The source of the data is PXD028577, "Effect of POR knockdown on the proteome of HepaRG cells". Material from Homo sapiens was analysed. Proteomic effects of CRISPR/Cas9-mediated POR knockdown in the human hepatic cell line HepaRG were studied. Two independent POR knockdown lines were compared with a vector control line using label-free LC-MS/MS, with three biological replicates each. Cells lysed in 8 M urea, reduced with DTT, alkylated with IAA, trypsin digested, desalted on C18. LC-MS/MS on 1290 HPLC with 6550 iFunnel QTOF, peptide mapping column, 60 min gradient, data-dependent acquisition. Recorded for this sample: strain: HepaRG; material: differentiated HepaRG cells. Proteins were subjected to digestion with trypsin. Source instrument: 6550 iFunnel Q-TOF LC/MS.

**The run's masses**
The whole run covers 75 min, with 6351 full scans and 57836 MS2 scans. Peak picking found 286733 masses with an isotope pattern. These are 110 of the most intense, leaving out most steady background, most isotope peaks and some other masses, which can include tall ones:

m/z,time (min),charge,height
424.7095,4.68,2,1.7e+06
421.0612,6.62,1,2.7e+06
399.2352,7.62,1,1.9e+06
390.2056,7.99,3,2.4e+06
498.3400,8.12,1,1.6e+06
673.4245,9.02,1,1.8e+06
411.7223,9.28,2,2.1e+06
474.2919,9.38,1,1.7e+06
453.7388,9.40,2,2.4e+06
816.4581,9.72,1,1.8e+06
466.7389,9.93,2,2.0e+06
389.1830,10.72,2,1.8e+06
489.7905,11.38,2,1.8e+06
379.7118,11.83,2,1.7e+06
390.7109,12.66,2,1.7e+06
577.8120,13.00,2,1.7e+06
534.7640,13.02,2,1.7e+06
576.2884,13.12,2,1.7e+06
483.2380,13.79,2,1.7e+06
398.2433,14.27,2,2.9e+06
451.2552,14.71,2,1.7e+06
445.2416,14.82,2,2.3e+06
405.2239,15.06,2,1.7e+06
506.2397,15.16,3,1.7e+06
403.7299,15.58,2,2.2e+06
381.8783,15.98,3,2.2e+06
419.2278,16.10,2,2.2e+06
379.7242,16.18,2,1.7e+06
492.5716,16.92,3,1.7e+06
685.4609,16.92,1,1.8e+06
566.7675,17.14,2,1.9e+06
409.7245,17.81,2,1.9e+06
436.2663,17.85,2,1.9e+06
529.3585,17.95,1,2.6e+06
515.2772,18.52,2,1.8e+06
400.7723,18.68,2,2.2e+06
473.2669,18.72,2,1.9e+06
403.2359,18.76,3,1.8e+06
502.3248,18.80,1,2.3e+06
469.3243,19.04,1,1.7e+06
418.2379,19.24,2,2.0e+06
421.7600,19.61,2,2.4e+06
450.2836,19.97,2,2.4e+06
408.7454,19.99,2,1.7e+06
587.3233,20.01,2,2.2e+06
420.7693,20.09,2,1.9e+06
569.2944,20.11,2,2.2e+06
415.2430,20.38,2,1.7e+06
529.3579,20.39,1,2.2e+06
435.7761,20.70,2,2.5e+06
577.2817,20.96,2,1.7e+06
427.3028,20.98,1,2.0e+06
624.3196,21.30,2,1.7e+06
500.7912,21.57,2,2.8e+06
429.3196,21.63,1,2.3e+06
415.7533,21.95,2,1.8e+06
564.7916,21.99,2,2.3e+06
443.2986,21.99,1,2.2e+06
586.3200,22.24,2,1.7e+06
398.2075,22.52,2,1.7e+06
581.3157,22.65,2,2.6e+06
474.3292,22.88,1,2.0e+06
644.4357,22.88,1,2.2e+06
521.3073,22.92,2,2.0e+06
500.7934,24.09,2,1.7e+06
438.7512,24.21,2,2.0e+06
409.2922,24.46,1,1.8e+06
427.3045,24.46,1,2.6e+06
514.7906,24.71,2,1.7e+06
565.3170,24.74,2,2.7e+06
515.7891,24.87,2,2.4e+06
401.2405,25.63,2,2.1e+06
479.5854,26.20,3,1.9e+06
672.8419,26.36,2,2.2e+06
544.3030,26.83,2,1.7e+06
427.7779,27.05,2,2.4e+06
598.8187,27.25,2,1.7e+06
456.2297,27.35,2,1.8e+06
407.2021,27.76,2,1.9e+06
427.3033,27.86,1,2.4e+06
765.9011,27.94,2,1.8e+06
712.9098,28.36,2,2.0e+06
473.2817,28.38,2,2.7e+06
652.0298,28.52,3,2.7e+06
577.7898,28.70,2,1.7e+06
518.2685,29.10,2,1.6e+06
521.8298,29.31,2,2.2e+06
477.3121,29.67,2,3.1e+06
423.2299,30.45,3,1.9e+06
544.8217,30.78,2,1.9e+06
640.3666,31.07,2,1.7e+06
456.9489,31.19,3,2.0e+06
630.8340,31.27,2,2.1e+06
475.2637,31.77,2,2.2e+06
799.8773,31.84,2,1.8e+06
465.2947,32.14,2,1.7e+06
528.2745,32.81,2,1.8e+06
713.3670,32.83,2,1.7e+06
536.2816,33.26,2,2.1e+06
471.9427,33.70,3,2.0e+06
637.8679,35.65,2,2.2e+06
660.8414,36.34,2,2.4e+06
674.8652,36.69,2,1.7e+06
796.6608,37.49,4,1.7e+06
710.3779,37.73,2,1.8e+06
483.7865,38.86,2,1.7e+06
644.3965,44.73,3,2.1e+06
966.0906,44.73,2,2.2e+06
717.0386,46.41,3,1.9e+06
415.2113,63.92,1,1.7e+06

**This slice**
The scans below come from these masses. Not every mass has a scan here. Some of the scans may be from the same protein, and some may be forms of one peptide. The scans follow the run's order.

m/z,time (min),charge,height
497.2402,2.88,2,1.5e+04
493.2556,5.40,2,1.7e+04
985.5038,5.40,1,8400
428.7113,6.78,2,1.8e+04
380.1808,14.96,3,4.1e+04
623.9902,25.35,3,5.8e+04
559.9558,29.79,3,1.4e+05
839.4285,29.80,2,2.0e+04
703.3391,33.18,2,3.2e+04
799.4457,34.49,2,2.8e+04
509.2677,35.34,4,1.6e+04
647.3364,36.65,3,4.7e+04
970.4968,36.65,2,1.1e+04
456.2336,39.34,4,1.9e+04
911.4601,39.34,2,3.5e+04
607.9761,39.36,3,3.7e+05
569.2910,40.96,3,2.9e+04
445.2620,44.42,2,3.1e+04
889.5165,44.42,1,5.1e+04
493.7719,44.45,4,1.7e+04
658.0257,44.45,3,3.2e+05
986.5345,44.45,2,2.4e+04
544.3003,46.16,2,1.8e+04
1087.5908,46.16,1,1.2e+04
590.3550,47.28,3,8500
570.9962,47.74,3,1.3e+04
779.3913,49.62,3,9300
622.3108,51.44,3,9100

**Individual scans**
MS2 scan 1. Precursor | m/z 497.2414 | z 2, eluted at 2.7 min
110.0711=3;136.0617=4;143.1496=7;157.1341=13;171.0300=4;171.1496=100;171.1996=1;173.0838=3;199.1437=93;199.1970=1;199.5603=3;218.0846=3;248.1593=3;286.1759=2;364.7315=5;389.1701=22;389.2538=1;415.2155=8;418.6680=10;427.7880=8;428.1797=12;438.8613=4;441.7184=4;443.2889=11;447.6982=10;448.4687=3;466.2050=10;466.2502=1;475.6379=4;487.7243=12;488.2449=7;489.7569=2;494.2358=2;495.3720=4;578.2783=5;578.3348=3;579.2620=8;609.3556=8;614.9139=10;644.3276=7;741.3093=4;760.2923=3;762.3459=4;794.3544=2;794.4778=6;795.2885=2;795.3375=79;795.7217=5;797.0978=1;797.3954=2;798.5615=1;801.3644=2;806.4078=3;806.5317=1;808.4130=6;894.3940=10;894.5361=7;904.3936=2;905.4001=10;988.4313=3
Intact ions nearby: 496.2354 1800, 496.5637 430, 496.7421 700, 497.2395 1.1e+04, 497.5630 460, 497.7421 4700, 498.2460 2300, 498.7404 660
Labelled peaks:
ion	m/z
y8	795.3375
y9	894.3940
b2	199.1437
b8	762.3459
y8-H2O++	389.1701
b9-H2O	801.3644
a2	171.1496
prec-H2O++	488.2449
Putative peptide: VVNMSSSGGR
Match probability: 70%
Close rivals: anything else (30%)
From: Short-chain dehydrogenase/reductase family 9C member 7 (SDR9C7, Q8NEX9), if the peptide is right

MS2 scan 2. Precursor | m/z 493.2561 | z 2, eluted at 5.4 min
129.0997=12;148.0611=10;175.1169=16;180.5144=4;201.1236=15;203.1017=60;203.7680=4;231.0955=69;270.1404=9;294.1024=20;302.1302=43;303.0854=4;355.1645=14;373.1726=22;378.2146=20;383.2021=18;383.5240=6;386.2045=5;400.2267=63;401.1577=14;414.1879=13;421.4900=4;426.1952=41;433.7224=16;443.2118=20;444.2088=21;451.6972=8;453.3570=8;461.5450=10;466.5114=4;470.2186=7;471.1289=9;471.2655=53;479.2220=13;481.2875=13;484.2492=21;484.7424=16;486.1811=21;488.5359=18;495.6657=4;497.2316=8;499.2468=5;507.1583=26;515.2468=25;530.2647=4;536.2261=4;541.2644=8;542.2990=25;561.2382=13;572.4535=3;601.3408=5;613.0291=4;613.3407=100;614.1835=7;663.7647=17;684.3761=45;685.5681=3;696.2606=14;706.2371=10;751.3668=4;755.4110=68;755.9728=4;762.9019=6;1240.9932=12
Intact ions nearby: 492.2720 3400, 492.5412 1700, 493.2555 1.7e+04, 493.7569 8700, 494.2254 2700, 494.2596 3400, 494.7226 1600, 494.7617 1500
Labelled peaks:
ion	m/z
y1	175.1169
y3	400.2267
y4	471.2655
y5	542.2990
y6	613.3407
y7	684.3761
y8	755.4110
y8++	378.2146
b2	231.0955
b3	302.1302
b4	373.1726
b5	444.2088
b6	515.2468
y3-NH3	383.2021
y9-H2O++	433.7224
b4-H2O	355.1645
b5-H2O	426.1952
b6-H2O	497.2316
a2	203.1017
prec-H2O++	484.2492
prec-NH3++	484.7424
Putative peptide: TEAAAAAPQR
Match probability: 99%
From: BAG family molecular chaperone regulator 3 (BAG3, O95817)

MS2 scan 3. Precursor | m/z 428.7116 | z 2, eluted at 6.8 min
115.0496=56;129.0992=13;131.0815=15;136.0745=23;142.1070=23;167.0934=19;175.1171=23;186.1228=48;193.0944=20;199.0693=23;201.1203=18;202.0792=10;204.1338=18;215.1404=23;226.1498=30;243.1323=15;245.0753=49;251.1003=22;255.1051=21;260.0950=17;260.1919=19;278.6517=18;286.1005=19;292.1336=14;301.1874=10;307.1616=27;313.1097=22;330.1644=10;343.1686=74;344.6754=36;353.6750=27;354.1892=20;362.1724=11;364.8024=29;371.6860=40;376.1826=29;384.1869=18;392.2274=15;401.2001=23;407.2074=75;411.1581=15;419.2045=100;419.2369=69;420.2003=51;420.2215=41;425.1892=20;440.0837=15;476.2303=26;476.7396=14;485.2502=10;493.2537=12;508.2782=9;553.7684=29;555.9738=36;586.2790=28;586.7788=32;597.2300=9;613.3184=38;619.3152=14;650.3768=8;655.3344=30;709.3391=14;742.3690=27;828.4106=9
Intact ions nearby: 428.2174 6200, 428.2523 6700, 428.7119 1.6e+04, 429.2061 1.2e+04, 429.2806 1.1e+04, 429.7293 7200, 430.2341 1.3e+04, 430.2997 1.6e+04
Labelled peaks:
ion	m/z
y2	260.1919
y5	655.3344
y6	742.3690
y6++	371.6860
b1	115.0496
b2	202.0792
b5	597.2300
y1-H2O	129.0992
y4-H2O	508.2782
b3-H2O	313.1097
prec-NH3++	420.2003
Putative peptide: (carb)-ASEEHLK
Match probability: 75%
Close rivals: anything else (25%)
From: Nucleoside diphosphate kinase B (NME2, P22392) (or a close relative), if the peptide is right

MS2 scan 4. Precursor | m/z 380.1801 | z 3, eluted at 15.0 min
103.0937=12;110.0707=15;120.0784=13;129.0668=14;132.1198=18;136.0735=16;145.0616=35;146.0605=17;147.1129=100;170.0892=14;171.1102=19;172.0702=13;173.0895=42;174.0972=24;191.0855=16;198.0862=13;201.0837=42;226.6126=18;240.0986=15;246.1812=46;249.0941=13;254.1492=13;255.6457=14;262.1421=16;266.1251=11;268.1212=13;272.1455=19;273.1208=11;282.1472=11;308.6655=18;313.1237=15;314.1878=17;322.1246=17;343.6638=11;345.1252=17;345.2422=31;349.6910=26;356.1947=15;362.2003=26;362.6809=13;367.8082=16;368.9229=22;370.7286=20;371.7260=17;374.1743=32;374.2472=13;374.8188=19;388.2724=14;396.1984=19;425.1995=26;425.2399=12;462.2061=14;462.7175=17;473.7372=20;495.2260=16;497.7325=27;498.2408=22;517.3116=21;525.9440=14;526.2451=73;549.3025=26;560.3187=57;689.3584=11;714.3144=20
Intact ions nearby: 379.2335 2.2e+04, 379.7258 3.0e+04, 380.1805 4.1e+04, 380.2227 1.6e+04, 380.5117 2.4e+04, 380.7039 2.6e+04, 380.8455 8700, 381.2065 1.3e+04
Labelled peaks:
ion	m/z
y1	147.1129
y2	262.1421
y3	425.1995
y8++	497.7325
y9++	526.2451
b2	145.0616
b5++	226.6126
b7	714.3144
b3-H2O	198.0862
prec-H2O+++	374.1743
internal-GAH	266.1251
imm. H	110.0707
imm. F	120.0784
imm. Y	136.0735
Putative peptide: SGAHVDFYDK
Match probability: 90%
From: Sepiapterin reductase (SPR, P35270)

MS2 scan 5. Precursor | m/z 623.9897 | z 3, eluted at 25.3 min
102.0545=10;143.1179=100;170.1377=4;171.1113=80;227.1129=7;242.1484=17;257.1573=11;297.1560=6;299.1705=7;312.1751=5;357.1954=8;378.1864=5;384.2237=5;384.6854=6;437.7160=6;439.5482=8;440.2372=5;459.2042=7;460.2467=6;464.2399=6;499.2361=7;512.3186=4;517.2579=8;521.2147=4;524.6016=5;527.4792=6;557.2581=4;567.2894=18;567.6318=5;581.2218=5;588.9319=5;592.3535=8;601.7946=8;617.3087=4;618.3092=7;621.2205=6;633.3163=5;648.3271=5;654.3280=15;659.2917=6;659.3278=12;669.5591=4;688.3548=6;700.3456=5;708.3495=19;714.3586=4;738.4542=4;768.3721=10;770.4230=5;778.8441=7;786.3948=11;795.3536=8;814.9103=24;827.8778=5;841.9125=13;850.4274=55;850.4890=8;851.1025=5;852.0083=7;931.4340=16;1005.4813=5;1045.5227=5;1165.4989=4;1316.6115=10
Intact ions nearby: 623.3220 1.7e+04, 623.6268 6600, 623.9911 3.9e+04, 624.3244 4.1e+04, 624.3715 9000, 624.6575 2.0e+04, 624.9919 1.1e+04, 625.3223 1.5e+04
Labelled peaks:
ion	m/z
y2	312.1751
y4	440.2372
y6	654.3280
y7	768.3721
y7++	384.6854
y8	931.4340
y11++	601.7946
y12	1316.6115
y13++	708.3495
y15++	786.3948
y16++	814.9103
y17++	850.4274
b2	171.1113
b3	242.1484
b4	299.1705
y17-NH3++	841.9125
a2	143.1179
prec-NH3+++	618.3092
Putative peptide: AVAGGVVNSALYNVDAGHR
Match probability: 99%
From: Prohibitin 1 (PHB1, P35232)

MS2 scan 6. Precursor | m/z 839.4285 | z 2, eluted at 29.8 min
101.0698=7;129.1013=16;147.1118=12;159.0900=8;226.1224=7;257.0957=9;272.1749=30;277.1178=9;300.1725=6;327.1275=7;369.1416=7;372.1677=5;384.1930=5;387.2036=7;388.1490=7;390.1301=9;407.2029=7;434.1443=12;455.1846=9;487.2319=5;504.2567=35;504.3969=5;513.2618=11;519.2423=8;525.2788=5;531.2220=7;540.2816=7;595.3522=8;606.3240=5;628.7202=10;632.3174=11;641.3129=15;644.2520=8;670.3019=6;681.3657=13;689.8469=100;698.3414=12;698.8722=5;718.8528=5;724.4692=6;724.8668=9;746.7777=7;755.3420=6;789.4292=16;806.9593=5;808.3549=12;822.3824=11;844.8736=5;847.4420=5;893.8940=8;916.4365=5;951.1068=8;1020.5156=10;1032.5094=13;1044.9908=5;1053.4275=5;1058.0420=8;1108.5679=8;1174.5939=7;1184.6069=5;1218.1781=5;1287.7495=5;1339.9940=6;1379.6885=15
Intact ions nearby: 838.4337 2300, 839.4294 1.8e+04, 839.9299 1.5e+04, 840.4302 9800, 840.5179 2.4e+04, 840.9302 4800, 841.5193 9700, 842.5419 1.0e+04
Labelled peaks:
ion	m/z
y3	407.2029
y4	504.2567
y5	641.3129
y6	698.3414
y12++	689.8469
b2	300.1725
b4	525.2788
b10	1174.5939
y4-NH3	487.2319
y11-H2O++	632.3174
b9-NH3	1020.5156
a2	272.1749
internal-PQND	455.1846
imm. Q	101.0698
imm. W	159.0900
Putative peptide: WLPQNDLLGHPMTR
Match probability: 90%
From: UDP-glucuronosyltransferase 1A9 (UGT1A9, O60656) (or a close relative)

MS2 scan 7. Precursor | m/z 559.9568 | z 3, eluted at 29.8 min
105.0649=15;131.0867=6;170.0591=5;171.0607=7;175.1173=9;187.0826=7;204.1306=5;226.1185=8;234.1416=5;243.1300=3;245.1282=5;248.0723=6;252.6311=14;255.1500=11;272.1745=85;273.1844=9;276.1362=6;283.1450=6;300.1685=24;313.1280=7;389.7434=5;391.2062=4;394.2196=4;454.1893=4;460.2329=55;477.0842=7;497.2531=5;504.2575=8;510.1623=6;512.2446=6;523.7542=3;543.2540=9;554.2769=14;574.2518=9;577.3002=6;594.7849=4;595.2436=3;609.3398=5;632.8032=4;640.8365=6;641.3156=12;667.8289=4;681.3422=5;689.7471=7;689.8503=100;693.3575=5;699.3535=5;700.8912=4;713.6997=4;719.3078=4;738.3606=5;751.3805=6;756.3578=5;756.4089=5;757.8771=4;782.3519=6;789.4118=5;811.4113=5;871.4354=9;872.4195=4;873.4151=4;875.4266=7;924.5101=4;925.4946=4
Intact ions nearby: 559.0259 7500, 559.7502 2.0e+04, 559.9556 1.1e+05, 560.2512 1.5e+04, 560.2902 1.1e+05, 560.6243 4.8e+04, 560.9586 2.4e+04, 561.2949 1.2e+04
The same neutral mass as scan 6, at another charge and at about the same time. The peaks in common include scan 6's b2, y4, y5 and y12++.
Labelled peaks:
ion	m/z
y1	175.1173
y4	504.2575
y4++	252.6311
y5	641.3156
y7	811.4113
y8	924.5101
y10++	577.3002
y12++	689.8503
y12+++	460.2329
b2	300.1685
y11-NH3++	632.8032
y12-NH3++	681.3422
a2	272.1745
prec-NH3+++	554.2769
internal-PQ	226.1185
Putative peptide: WLPQNDLLGHPMTR
Match probability: 99%
From: UDP-glucuronosyltransferase 1A9 (UGT1A9, O60656) (or a close relative)

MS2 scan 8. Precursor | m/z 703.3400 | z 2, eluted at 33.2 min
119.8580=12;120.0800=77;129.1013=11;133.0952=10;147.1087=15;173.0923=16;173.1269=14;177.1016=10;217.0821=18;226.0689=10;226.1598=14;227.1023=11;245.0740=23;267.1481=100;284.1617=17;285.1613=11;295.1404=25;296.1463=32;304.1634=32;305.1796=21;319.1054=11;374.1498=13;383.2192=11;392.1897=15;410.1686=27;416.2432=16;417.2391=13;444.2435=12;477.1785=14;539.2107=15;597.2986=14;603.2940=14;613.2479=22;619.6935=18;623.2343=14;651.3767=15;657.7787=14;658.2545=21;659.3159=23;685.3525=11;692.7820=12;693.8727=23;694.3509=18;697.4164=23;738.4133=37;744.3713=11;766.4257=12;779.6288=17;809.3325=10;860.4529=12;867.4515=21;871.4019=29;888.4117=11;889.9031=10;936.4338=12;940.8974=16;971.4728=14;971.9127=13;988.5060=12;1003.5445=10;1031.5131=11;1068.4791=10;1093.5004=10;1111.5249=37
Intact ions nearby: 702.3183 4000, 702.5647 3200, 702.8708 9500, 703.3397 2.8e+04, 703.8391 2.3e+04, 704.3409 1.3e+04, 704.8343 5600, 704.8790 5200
Labelled peaks:
ion	m/z
y5	651.3767
y6	738.4133
y7	867.4515
y9	1111.5249
b2	295.1404
b3	410.1686
b4	539.2107
y9-H2O	1093.5004
a2	267.1481
imm. F	120.0800
Putative peptide: FFDEESYSLLR
Match probability: 90%
From: Translocon-associated protein subunit delta (SSR4, P51571)

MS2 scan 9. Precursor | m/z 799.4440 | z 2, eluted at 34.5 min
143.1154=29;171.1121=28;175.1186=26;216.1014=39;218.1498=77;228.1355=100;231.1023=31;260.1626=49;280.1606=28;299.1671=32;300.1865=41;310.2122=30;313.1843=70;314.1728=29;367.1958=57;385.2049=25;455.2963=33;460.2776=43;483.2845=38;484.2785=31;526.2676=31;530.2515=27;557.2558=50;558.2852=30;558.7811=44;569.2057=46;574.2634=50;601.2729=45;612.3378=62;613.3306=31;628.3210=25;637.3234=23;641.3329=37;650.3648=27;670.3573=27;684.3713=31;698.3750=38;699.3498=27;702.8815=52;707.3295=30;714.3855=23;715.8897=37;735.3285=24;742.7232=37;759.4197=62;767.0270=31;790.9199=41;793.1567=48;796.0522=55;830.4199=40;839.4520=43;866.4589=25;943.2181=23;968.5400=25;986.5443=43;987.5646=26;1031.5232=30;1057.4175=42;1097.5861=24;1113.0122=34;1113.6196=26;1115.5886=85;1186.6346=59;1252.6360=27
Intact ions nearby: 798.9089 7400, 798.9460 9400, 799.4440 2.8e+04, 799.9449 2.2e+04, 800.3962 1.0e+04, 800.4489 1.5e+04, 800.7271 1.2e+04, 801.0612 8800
Labelled peaks:
ion	m/z
y2	218.1498
y4	460.2776
y7	759.4197
y10	986.5443
y11	1115.5886
y12	1186.6346
y13++	650.3648
y15++	714.3855
b2	171.1121
b3	228.1355
b4	299.1671
b6	483.2845
b7	612.3378
b10	839.4520
y10-H2O	968.5400
y11-H2O	1097.5861
a2	143.1154
a6	455.2963
prec-NH3++	790.9199
internal-AGAL	313.1843
internal-ALAE	385.2049
Putative peptide: VAGALAEAGVGLEEIAK
Match probability: 99%
From: Triokinase/FMN cyclase (TKFC, Q3LXA3)

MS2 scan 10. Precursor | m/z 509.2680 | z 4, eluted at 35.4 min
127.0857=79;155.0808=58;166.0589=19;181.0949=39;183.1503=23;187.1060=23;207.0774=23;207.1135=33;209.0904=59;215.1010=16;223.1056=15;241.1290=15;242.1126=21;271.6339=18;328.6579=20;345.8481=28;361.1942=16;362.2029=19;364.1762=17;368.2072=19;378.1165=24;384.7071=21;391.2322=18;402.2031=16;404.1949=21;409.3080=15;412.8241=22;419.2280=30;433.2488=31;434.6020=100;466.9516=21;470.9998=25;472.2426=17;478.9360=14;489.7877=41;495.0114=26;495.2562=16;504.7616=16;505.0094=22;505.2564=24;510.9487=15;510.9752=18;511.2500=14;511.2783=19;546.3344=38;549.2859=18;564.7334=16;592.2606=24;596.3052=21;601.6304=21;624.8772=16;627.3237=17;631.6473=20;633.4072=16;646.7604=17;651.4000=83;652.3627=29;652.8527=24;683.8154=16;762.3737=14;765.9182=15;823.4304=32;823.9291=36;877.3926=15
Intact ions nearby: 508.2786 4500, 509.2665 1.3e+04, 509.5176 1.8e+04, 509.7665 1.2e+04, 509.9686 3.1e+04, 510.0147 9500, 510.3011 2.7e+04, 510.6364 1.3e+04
Labelled peaks:
ion	m/z
y6++	271.6339
y13++	652.3627
y15++	765.9182
y15+++	510.9487
y16++	823.4304
y16+++	549.2859
y18+++	627.3237
y19++++	495.0114
b2	155.0808
b3	242.1126
y2-NH3	187.1060
a2	127.0857
prec-H2O++++	504.7616
prec-NH3++++	505.0094
prec-NH3++++ isotope	505.2564
y15+++ isotope	511.2783
y16++ isotope	823.9291
Putative peptide: GPSFDVQVGLHELLGHGSGK
Match probability: 85%
Close rivals: anything else (15%)
From: Dipeptidyl peptidase 3 (DPP3, Q9NY33)

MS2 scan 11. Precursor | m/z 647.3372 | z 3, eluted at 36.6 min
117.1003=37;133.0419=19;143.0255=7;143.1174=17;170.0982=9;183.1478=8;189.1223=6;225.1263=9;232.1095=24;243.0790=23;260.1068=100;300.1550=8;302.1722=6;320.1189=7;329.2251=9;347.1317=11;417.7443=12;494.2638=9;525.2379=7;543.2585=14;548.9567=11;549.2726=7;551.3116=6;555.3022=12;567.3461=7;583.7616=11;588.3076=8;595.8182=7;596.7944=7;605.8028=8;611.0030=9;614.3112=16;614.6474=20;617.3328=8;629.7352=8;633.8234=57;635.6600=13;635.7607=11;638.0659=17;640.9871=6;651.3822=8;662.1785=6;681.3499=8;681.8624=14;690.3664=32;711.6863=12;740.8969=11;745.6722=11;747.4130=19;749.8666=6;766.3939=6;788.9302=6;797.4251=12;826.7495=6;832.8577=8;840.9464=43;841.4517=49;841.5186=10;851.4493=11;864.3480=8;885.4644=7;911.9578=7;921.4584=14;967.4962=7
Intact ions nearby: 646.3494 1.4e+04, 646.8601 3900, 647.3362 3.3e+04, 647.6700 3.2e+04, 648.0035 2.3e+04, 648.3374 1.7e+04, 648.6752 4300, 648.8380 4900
Labelled peaks:
ion	m/z
y5	588.3076
y8	967.4962
y11++	633.8234
y12++	690.3664
y14++	797.4251
y15++	840.9464
y16+++	614.3112
b2	260.1068
b3	347.1317
y10-NH3++	596.7944
y12-H2O++	681.3499
y12-NH3++	681.8624
y14-NH3++	788.9302
y16-H2O++	911.9578
b5-H2O	543.2585
a2	232.1095
internal-GLE	300.1550
internal-STL	302.1722
imm. C(cam)	133.0419
y16+++ isotope	614.6474
y15++ isotope	841.4517
Putative peptide: VC(cam)STLLGLEEHLNALDR
Match probability: 90%
From: Triokinase/FMN cyclase (TKFC, Q3LXA3)

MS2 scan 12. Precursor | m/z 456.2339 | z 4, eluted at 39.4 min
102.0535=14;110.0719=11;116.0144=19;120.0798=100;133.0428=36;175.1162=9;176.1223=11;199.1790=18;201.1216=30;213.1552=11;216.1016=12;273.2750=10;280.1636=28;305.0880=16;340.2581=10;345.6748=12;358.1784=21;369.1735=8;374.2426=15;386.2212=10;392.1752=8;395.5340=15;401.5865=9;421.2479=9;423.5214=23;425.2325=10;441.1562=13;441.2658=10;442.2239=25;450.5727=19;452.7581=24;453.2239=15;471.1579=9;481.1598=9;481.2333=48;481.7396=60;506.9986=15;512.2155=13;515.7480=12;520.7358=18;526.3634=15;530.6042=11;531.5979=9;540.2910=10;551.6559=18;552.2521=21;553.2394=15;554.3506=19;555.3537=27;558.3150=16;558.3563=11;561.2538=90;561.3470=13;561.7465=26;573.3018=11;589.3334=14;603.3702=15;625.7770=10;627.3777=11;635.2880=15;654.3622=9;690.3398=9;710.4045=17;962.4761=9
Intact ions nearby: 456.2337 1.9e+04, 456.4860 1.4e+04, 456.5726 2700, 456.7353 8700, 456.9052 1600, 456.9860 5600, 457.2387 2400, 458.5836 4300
Labelled peaks:
ion	m/z
y1	175.1162
y3	421.2479
y4	558.3150
y8++	481.2333
y9++	561.2538
y10+++	423.5214
b3	340.2581
b5	554.3506
y9-H2O++	552.2521
y10-H2O++	625.7770
a2	199.1790
internal-C(cam)GS	305.0880
internal-ILDV	441.2658
imm. H	110.0719
imm. F	120.0798
imm. C(cam)	133.0428
Putative peptide: LILDVFC(cam)GSQMHFVR
Match probability: 99%
From: Glucose-6-phosphate 1-dehydrogenase (G6PD, P11413)

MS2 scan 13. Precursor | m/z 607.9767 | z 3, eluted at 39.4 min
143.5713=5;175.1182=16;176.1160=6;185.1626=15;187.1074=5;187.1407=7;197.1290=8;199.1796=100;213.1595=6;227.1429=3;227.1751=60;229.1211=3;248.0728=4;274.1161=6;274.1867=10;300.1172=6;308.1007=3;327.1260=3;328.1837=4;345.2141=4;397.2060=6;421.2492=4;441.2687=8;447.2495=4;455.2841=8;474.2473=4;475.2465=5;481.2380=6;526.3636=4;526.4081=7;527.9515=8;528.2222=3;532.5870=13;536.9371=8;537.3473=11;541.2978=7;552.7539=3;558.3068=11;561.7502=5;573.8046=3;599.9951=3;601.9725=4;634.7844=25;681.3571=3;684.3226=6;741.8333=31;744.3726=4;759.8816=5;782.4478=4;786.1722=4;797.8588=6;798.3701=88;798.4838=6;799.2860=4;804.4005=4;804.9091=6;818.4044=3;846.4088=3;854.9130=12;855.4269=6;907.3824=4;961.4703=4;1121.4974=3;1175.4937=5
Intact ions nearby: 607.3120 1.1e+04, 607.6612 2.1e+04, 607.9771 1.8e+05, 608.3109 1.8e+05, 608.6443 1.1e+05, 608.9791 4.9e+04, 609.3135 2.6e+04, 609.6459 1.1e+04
The same neutral mass as scan 12, in a different charge state and at about the same time. Shared peaks include that scan's y1, y3, y4 and y8++.
Labelled peaks:
ion	m/z
y1	175.1182
y2	274.1867
y3	421.2492
y4	558.3068
y8	961.4703
y8++	481.2380
y9	1121.4974
y10++	634.7844
y11++	684.3226
y12++	741.8333
y13++	798.3701
y13+++	532.5870
y14++	854.9130
b2	227.1751
b4	455.2841
y14-NH3++	846.4088
a2	199.1796
prec-H2O+++	601.9725
internal-LDV	328.1837
internal-ILDV	441.2687
Putative peptide: LILDVFC(cam)GSQMHFVR
Match probability: 99%
From: Glucose-6-phosphate 1-dehydrogenase (G6PD, P11413)

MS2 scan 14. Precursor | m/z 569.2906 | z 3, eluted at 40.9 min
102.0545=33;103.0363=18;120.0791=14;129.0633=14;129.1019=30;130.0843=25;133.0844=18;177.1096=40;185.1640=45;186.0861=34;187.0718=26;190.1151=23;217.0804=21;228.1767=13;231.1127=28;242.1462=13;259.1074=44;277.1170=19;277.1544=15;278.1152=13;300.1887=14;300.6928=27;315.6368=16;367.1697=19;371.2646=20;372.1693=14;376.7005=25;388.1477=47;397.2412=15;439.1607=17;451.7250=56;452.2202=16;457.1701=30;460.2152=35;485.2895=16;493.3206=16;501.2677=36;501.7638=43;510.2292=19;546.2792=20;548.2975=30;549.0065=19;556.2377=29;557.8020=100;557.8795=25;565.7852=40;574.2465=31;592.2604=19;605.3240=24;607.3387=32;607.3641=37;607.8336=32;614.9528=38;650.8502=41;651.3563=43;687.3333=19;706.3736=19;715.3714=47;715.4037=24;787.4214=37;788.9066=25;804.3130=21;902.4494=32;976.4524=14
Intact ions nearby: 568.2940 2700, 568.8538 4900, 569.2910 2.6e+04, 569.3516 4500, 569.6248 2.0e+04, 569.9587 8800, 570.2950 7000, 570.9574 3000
Labelled peaks:
ion	m/z
y7	787.4214
y8	902.4494
y8++	451.7250
y9++	501.2677
y10++	557.8020
y11++	607.3387
y12++	650.8502
y13++	715.3714
y14++	788.9066
b2	277.1170
b5	592.2604
y13-H2O++	706.3736
b2-H2O	259.1074
b3-H2O	388.1477
b5-H2O	574.2465
b6-H2O	687.3333
a1	102.0545
internal-SVL	300.1887
imm. F	120.0791
y12++ isotope	651.3563
Putative peptide: EFESVLVDAFSHVAR
Match probability: 99%
From: Regulation of nuclear pre-mRNA domain-containing protein 1B (RPRD1B, Q9NQG5)

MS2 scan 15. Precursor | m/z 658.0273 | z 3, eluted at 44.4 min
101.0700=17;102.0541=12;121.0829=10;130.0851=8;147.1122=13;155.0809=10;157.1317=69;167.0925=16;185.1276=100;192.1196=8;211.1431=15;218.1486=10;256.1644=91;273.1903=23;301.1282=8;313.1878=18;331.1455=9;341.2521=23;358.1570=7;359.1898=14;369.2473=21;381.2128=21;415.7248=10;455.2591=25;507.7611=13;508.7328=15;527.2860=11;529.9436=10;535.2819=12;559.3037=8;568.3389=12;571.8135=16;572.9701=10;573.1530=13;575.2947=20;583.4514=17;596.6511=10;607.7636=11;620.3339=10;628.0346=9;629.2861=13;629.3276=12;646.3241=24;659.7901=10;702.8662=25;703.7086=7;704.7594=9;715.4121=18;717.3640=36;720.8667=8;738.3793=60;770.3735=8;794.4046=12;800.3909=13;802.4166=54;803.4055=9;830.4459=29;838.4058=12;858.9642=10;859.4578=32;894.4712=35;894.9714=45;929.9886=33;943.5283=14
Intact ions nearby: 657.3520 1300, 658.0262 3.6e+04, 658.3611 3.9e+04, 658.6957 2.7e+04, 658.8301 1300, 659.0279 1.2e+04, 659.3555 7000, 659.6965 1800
Labelled peaks:
ion	m/z
y1	147.1122
y2	218.1486
y3	381.2128
y5	575.2947
y6	646.3241
y7	717.3640
y7++	359.1898
y8	830.4459
y8++	415.7248
y9	943.5283
y12++	629.3276
y13++	702.8662
y14++	738.3793
y15++	802.4166
y16++	858.9642
y16+++	572.9701
y17++	894.4712
y17+++	596.6511
y18++	929.9886
b2	185.1276
b3	256.1644
b4	369.2473
b6	568.3389
b7	715.4121
y1-NH3	130.0851
y12-H2O++	620.3339
a2	157.1317
a4	341.2521
internal-HY	301.1282
internal-ALQ	313.1878
imm. Q	101.0700
y17++ isotope	894.9714
Putative peptide: IAALQAFADQLIAAGHYAK
Match probability: 99%
From: Spectrin alpha chain, non-erythrocytic 1 (SPTAN1, Q13813)

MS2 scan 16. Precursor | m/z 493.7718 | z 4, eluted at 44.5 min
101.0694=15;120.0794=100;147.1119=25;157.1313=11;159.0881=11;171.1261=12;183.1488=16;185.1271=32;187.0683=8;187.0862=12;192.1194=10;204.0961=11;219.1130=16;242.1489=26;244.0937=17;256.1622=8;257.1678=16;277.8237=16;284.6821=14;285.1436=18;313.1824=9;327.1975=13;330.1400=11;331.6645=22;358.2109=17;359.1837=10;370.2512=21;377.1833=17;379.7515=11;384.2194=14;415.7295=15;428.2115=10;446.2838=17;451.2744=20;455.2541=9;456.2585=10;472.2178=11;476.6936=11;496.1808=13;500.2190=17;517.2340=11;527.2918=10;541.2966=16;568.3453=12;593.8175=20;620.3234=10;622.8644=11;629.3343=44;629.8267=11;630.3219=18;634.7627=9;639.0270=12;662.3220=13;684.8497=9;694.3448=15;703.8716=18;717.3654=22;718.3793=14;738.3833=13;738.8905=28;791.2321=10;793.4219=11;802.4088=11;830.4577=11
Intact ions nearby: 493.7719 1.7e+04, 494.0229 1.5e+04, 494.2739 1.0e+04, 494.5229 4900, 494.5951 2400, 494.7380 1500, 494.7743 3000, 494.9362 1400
The same neutral mass as scan 15, in a different charge state and at about the same time. Recurring here: scan 15's y1, y7, y7++, y8, y8++, y12++, y14++ and y15++.
Labelled peaks:
ion	m/z
y1	147.1119
y7	717.3654
y7++	359.1837
y8	830.4577
y8++	415.7295
y11++	593.8175
y12++	629.3343
y14++	738.3833
y15++	802.4088
y18+++	620.3234
b2	185.1271
b3	256.1622
b6	568.3453
y13-NH3++	694.3448
y15-H2O++	793.4219
a2	157.1313
internal-ADQL	428.2115
imm. Q	101.0694
imm. F	120.0794
Putative peptide: IAALQAFADQLIAAGHYAK
Match probability: 99%
From: Spectrin alpha chain, non-erythrocytic 1 (SPTAN1, Q13813)

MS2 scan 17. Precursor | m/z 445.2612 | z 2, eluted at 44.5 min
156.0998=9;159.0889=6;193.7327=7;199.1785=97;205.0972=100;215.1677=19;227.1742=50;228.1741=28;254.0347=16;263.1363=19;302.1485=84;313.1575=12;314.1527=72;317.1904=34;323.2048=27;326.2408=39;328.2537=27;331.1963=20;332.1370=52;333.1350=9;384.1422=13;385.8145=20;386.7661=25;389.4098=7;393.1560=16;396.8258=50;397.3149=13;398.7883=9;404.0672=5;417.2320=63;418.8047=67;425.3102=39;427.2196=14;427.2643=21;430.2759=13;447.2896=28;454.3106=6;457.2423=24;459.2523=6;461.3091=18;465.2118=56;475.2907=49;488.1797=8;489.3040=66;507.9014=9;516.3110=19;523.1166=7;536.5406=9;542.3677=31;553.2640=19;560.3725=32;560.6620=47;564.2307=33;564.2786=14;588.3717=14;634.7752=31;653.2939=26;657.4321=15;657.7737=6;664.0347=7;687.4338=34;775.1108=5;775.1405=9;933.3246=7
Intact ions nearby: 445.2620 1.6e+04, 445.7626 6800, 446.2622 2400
Labelled peaks:
ion	m/z
y5	475.2907
y6	588.3717
b2	205.0972
b3	302.1485
Putative peptide: GFPLGLSAK
Match probability: 90%
From: SLAIN motif-containing protein 2 (SLAIN2, Q9P270)

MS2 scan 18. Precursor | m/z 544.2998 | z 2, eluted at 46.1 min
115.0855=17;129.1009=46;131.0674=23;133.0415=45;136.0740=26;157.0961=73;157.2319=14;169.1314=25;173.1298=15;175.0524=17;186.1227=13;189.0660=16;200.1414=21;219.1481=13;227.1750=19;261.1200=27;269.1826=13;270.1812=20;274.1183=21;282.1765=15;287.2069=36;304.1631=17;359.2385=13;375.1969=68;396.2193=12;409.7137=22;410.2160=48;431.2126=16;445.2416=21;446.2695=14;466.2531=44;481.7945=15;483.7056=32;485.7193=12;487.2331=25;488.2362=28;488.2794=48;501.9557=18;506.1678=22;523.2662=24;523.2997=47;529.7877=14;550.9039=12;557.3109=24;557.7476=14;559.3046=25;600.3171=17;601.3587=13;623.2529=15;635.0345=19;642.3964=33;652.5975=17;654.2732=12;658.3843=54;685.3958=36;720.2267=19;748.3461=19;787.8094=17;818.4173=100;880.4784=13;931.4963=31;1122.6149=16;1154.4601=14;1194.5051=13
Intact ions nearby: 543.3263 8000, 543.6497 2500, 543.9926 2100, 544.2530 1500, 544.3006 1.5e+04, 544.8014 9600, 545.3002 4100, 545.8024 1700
Labelled peaks:
ion	m/z
y2	304.1631
y3	375.1969
y4	488.2794
y5	601.3587
y6	658.3843
y7	818.4173
y7++	409.7137
y8	931.4963
y8++	466.2531
b1	157.0961
b2	270.1812
b4	487.2331
b5	600.3171
a1	129.1009
imm. C(cam)	133.0415
Putative peptide: (carb)-LLC(cam)GLLAER
Match probability: 90%
From: Macrophage migration inhibitory factor (MIF, P14174)

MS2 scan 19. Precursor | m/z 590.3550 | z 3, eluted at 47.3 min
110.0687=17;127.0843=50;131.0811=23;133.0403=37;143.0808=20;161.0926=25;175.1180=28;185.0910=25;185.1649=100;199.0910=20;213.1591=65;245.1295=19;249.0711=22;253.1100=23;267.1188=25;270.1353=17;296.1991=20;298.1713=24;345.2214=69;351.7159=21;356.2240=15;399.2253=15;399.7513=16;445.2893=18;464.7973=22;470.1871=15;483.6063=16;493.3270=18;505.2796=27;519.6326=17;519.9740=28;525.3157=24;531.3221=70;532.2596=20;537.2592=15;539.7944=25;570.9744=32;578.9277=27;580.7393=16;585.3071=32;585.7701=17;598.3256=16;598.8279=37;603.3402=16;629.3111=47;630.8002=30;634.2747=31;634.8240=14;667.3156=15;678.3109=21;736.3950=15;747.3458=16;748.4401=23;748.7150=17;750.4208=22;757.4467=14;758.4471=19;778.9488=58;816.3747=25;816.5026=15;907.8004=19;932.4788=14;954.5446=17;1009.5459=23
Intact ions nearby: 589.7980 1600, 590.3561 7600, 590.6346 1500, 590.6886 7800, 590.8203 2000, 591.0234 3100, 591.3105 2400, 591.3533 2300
Labelled peaks:
ion	m/z
y1	175.1180
y3	345.2214
y5	531.3221
y6++	351.7159
y8++	464.7973
y14++	778.9488
y14+++	519.6326
b2	213.1591
b9	954.5446
a2	185.1649
internal-PSITTE	629.3111
Putative peptide: VLPSITTEILK(carb)SVVAR
Match probability: 40%
Close rivals: anything else (60%)
From: Prohibitin 1 (PHB1, P35232), if the peptide is right

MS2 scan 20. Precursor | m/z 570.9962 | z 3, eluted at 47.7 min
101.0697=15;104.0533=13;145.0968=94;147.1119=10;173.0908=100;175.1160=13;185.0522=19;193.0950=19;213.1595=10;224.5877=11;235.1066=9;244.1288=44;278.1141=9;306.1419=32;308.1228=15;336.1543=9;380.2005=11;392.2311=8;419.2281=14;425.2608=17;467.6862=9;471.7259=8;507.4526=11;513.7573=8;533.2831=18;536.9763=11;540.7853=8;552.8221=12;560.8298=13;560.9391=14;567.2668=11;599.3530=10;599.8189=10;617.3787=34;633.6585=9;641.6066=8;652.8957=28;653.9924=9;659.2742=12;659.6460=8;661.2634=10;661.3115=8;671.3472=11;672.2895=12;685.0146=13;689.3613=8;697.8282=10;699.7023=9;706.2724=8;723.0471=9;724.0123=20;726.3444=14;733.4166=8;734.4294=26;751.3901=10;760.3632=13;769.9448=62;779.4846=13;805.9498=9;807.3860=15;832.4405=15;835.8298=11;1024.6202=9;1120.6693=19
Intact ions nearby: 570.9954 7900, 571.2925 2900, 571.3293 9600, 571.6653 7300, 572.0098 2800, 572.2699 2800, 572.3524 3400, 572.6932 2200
Labelled peaks:
ion	m/z
y1	175.1160
y3	425.2608
y6	779.4846
y9	1120.6693
y9++	560.8298
y10++	617.3787
y11++	652.8957
y12++	734.4294
y13++	769.9448
b2	173.0908
b3	244.1288
a2	145.0968
internal-AY	235.1066
internal-AAY	306.1419
internal-AYAI	419.2281
imm. Q	101.0697
imm. M	104.0533
Putative peptide: TAAYAIPMLQLLLHR
Match probability: 99%
From: Probable ATP-dependent RNA helicase DDX56 (DDX56, Q9NY93)

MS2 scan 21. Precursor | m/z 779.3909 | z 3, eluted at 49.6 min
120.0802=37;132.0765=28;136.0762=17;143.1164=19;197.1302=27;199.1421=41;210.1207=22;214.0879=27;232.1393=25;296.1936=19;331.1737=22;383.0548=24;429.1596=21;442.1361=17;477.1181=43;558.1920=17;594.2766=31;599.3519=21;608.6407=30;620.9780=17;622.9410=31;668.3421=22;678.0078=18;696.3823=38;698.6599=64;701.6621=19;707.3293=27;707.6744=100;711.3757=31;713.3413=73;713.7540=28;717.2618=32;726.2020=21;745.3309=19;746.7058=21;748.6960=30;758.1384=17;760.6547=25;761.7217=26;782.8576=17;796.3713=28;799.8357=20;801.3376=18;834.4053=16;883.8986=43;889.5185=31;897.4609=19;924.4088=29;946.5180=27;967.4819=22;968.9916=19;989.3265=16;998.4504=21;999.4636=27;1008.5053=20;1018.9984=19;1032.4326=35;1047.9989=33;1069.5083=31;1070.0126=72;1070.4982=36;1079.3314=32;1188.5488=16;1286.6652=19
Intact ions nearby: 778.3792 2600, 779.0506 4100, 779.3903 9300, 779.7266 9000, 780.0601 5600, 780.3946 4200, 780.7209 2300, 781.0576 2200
Labelled peaks: no assignments
Putative peptide: unknown

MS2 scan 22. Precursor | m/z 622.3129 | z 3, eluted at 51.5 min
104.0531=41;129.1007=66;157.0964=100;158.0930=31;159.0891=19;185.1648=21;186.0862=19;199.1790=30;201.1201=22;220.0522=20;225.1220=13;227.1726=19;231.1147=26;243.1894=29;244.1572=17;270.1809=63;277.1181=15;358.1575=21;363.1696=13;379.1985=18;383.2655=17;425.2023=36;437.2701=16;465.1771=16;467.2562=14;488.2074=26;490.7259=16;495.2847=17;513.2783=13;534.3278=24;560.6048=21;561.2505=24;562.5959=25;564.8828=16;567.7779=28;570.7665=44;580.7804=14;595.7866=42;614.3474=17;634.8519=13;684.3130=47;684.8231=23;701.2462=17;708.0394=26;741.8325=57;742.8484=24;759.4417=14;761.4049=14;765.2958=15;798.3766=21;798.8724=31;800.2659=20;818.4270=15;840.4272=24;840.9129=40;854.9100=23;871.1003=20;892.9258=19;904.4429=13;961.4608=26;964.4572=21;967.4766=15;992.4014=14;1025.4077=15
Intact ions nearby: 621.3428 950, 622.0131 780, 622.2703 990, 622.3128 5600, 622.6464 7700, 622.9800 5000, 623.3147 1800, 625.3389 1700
Labelled peaks:
ion	m/z
y8	961.4608
y9++	561.2505
y11++	684.3130
y12++	741.8325
y13++	798.3766
y14++	854.9100
b1	157.0964
b2	270.1809
b3	383.2655
b7	904.4429
y1-NH3	158.0930
a1	129.1007
imm. M	104.0531
y13++ isotope	798.8724
Putative peptide: (carb)-LILDVFC(cam)GSQMHFVR
Match probability: 40%
Close rivals: anything else (60%)
From: Glucose-6-phosphate 1-dehydrogenase (G6PD, P11413), if the peptide is right

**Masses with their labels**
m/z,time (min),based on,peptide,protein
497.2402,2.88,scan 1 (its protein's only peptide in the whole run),VVNMSSSGGR (uncertain),"SDR9C7, if the peptide is right (rests on one peptide)"
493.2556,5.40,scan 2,TEAAAAAPQR,BAG3
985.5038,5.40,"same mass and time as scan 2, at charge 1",TEAAAAAPQR,BAG3
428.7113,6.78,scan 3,(carb)-ASEEHLK (uncertain),"NME2 (or a close relative), if the peptide is right"
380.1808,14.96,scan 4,SGAHVDFYDK,SPR
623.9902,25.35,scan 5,AVAGGVVNSALYNVDAGHR,PHB1
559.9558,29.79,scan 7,WLPQNDLLGHPMTR,UGT1A9 (or a close relative)
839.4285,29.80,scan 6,WLPQNDLLGHPMTR,UGT1A9 (or a close relative)
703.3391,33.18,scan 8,FFDEESYSLLR,SSR4
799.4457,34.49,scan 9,VAGALAEAGVGLEEIAK,TKFC
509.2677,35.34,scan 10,GPSFDVQVGLHELLGHGSGK,DPP3
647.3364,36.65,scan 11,VC(cam)STLLGLEEHLNALDR,TKFC
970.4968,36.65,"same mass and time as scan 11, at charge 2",VC(cam)STLLGLEEHLNALDR,TKFC
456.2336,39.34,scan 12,LILDVFC(cam)GSQMHFVR,G6PD
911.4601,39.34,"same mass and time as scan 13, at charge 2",LILDVFC(cam)GSQMHFVR,G6PD
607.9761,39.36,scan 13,LILDVFC(cam)GSQMHFVR,G6PD
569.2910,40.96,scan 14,EFESVLVDAFSHVAR,RPRD1B
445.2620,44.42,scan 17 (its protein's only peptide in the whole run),GFPLGLSAK,SLAIN2 (rests on one peptide)
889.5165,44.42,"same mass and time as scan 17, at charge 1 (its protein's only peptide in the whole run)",GFPLGLSAK,SLAIN2 (rests on one peptide)
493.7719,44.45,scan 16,IAALQAFADQLIAAGHYAK,SPTAN1
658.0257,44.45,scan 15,IAALQAFADQLIAAGHYAK,SPTAN1
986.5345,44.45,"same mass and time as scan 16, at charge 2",IAALQAFADQLIAAGHYAK,SPTAN1
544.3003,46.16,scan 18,(carb)-LLC(cam)GLLAER,MIF
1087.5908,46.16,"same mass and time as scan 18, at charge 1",(carb)-LLC(cam)GLLAER,MIF
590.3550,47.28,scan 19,VLPSITTEILK(carb)SVVAR (only a guess),"PHB1, if the peptide is right"
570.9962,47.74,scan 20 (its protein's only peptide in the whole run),TAAYAIPMLQLLLHR,DDX56 (rests on one peptide)
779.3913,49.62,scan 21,unassigned,-
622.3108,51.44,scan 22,(carb)-LILDVFC(cam)GSQMHFVR (only a guess),"G6PD, if the peptide is right"

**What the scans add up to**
- Scans 9 and 11: 2 peptides of Triokinase/FMN cyclase (TKFC, Q3LXA3). These scans cover residues 163-179 and 381-397 of its 575 residues.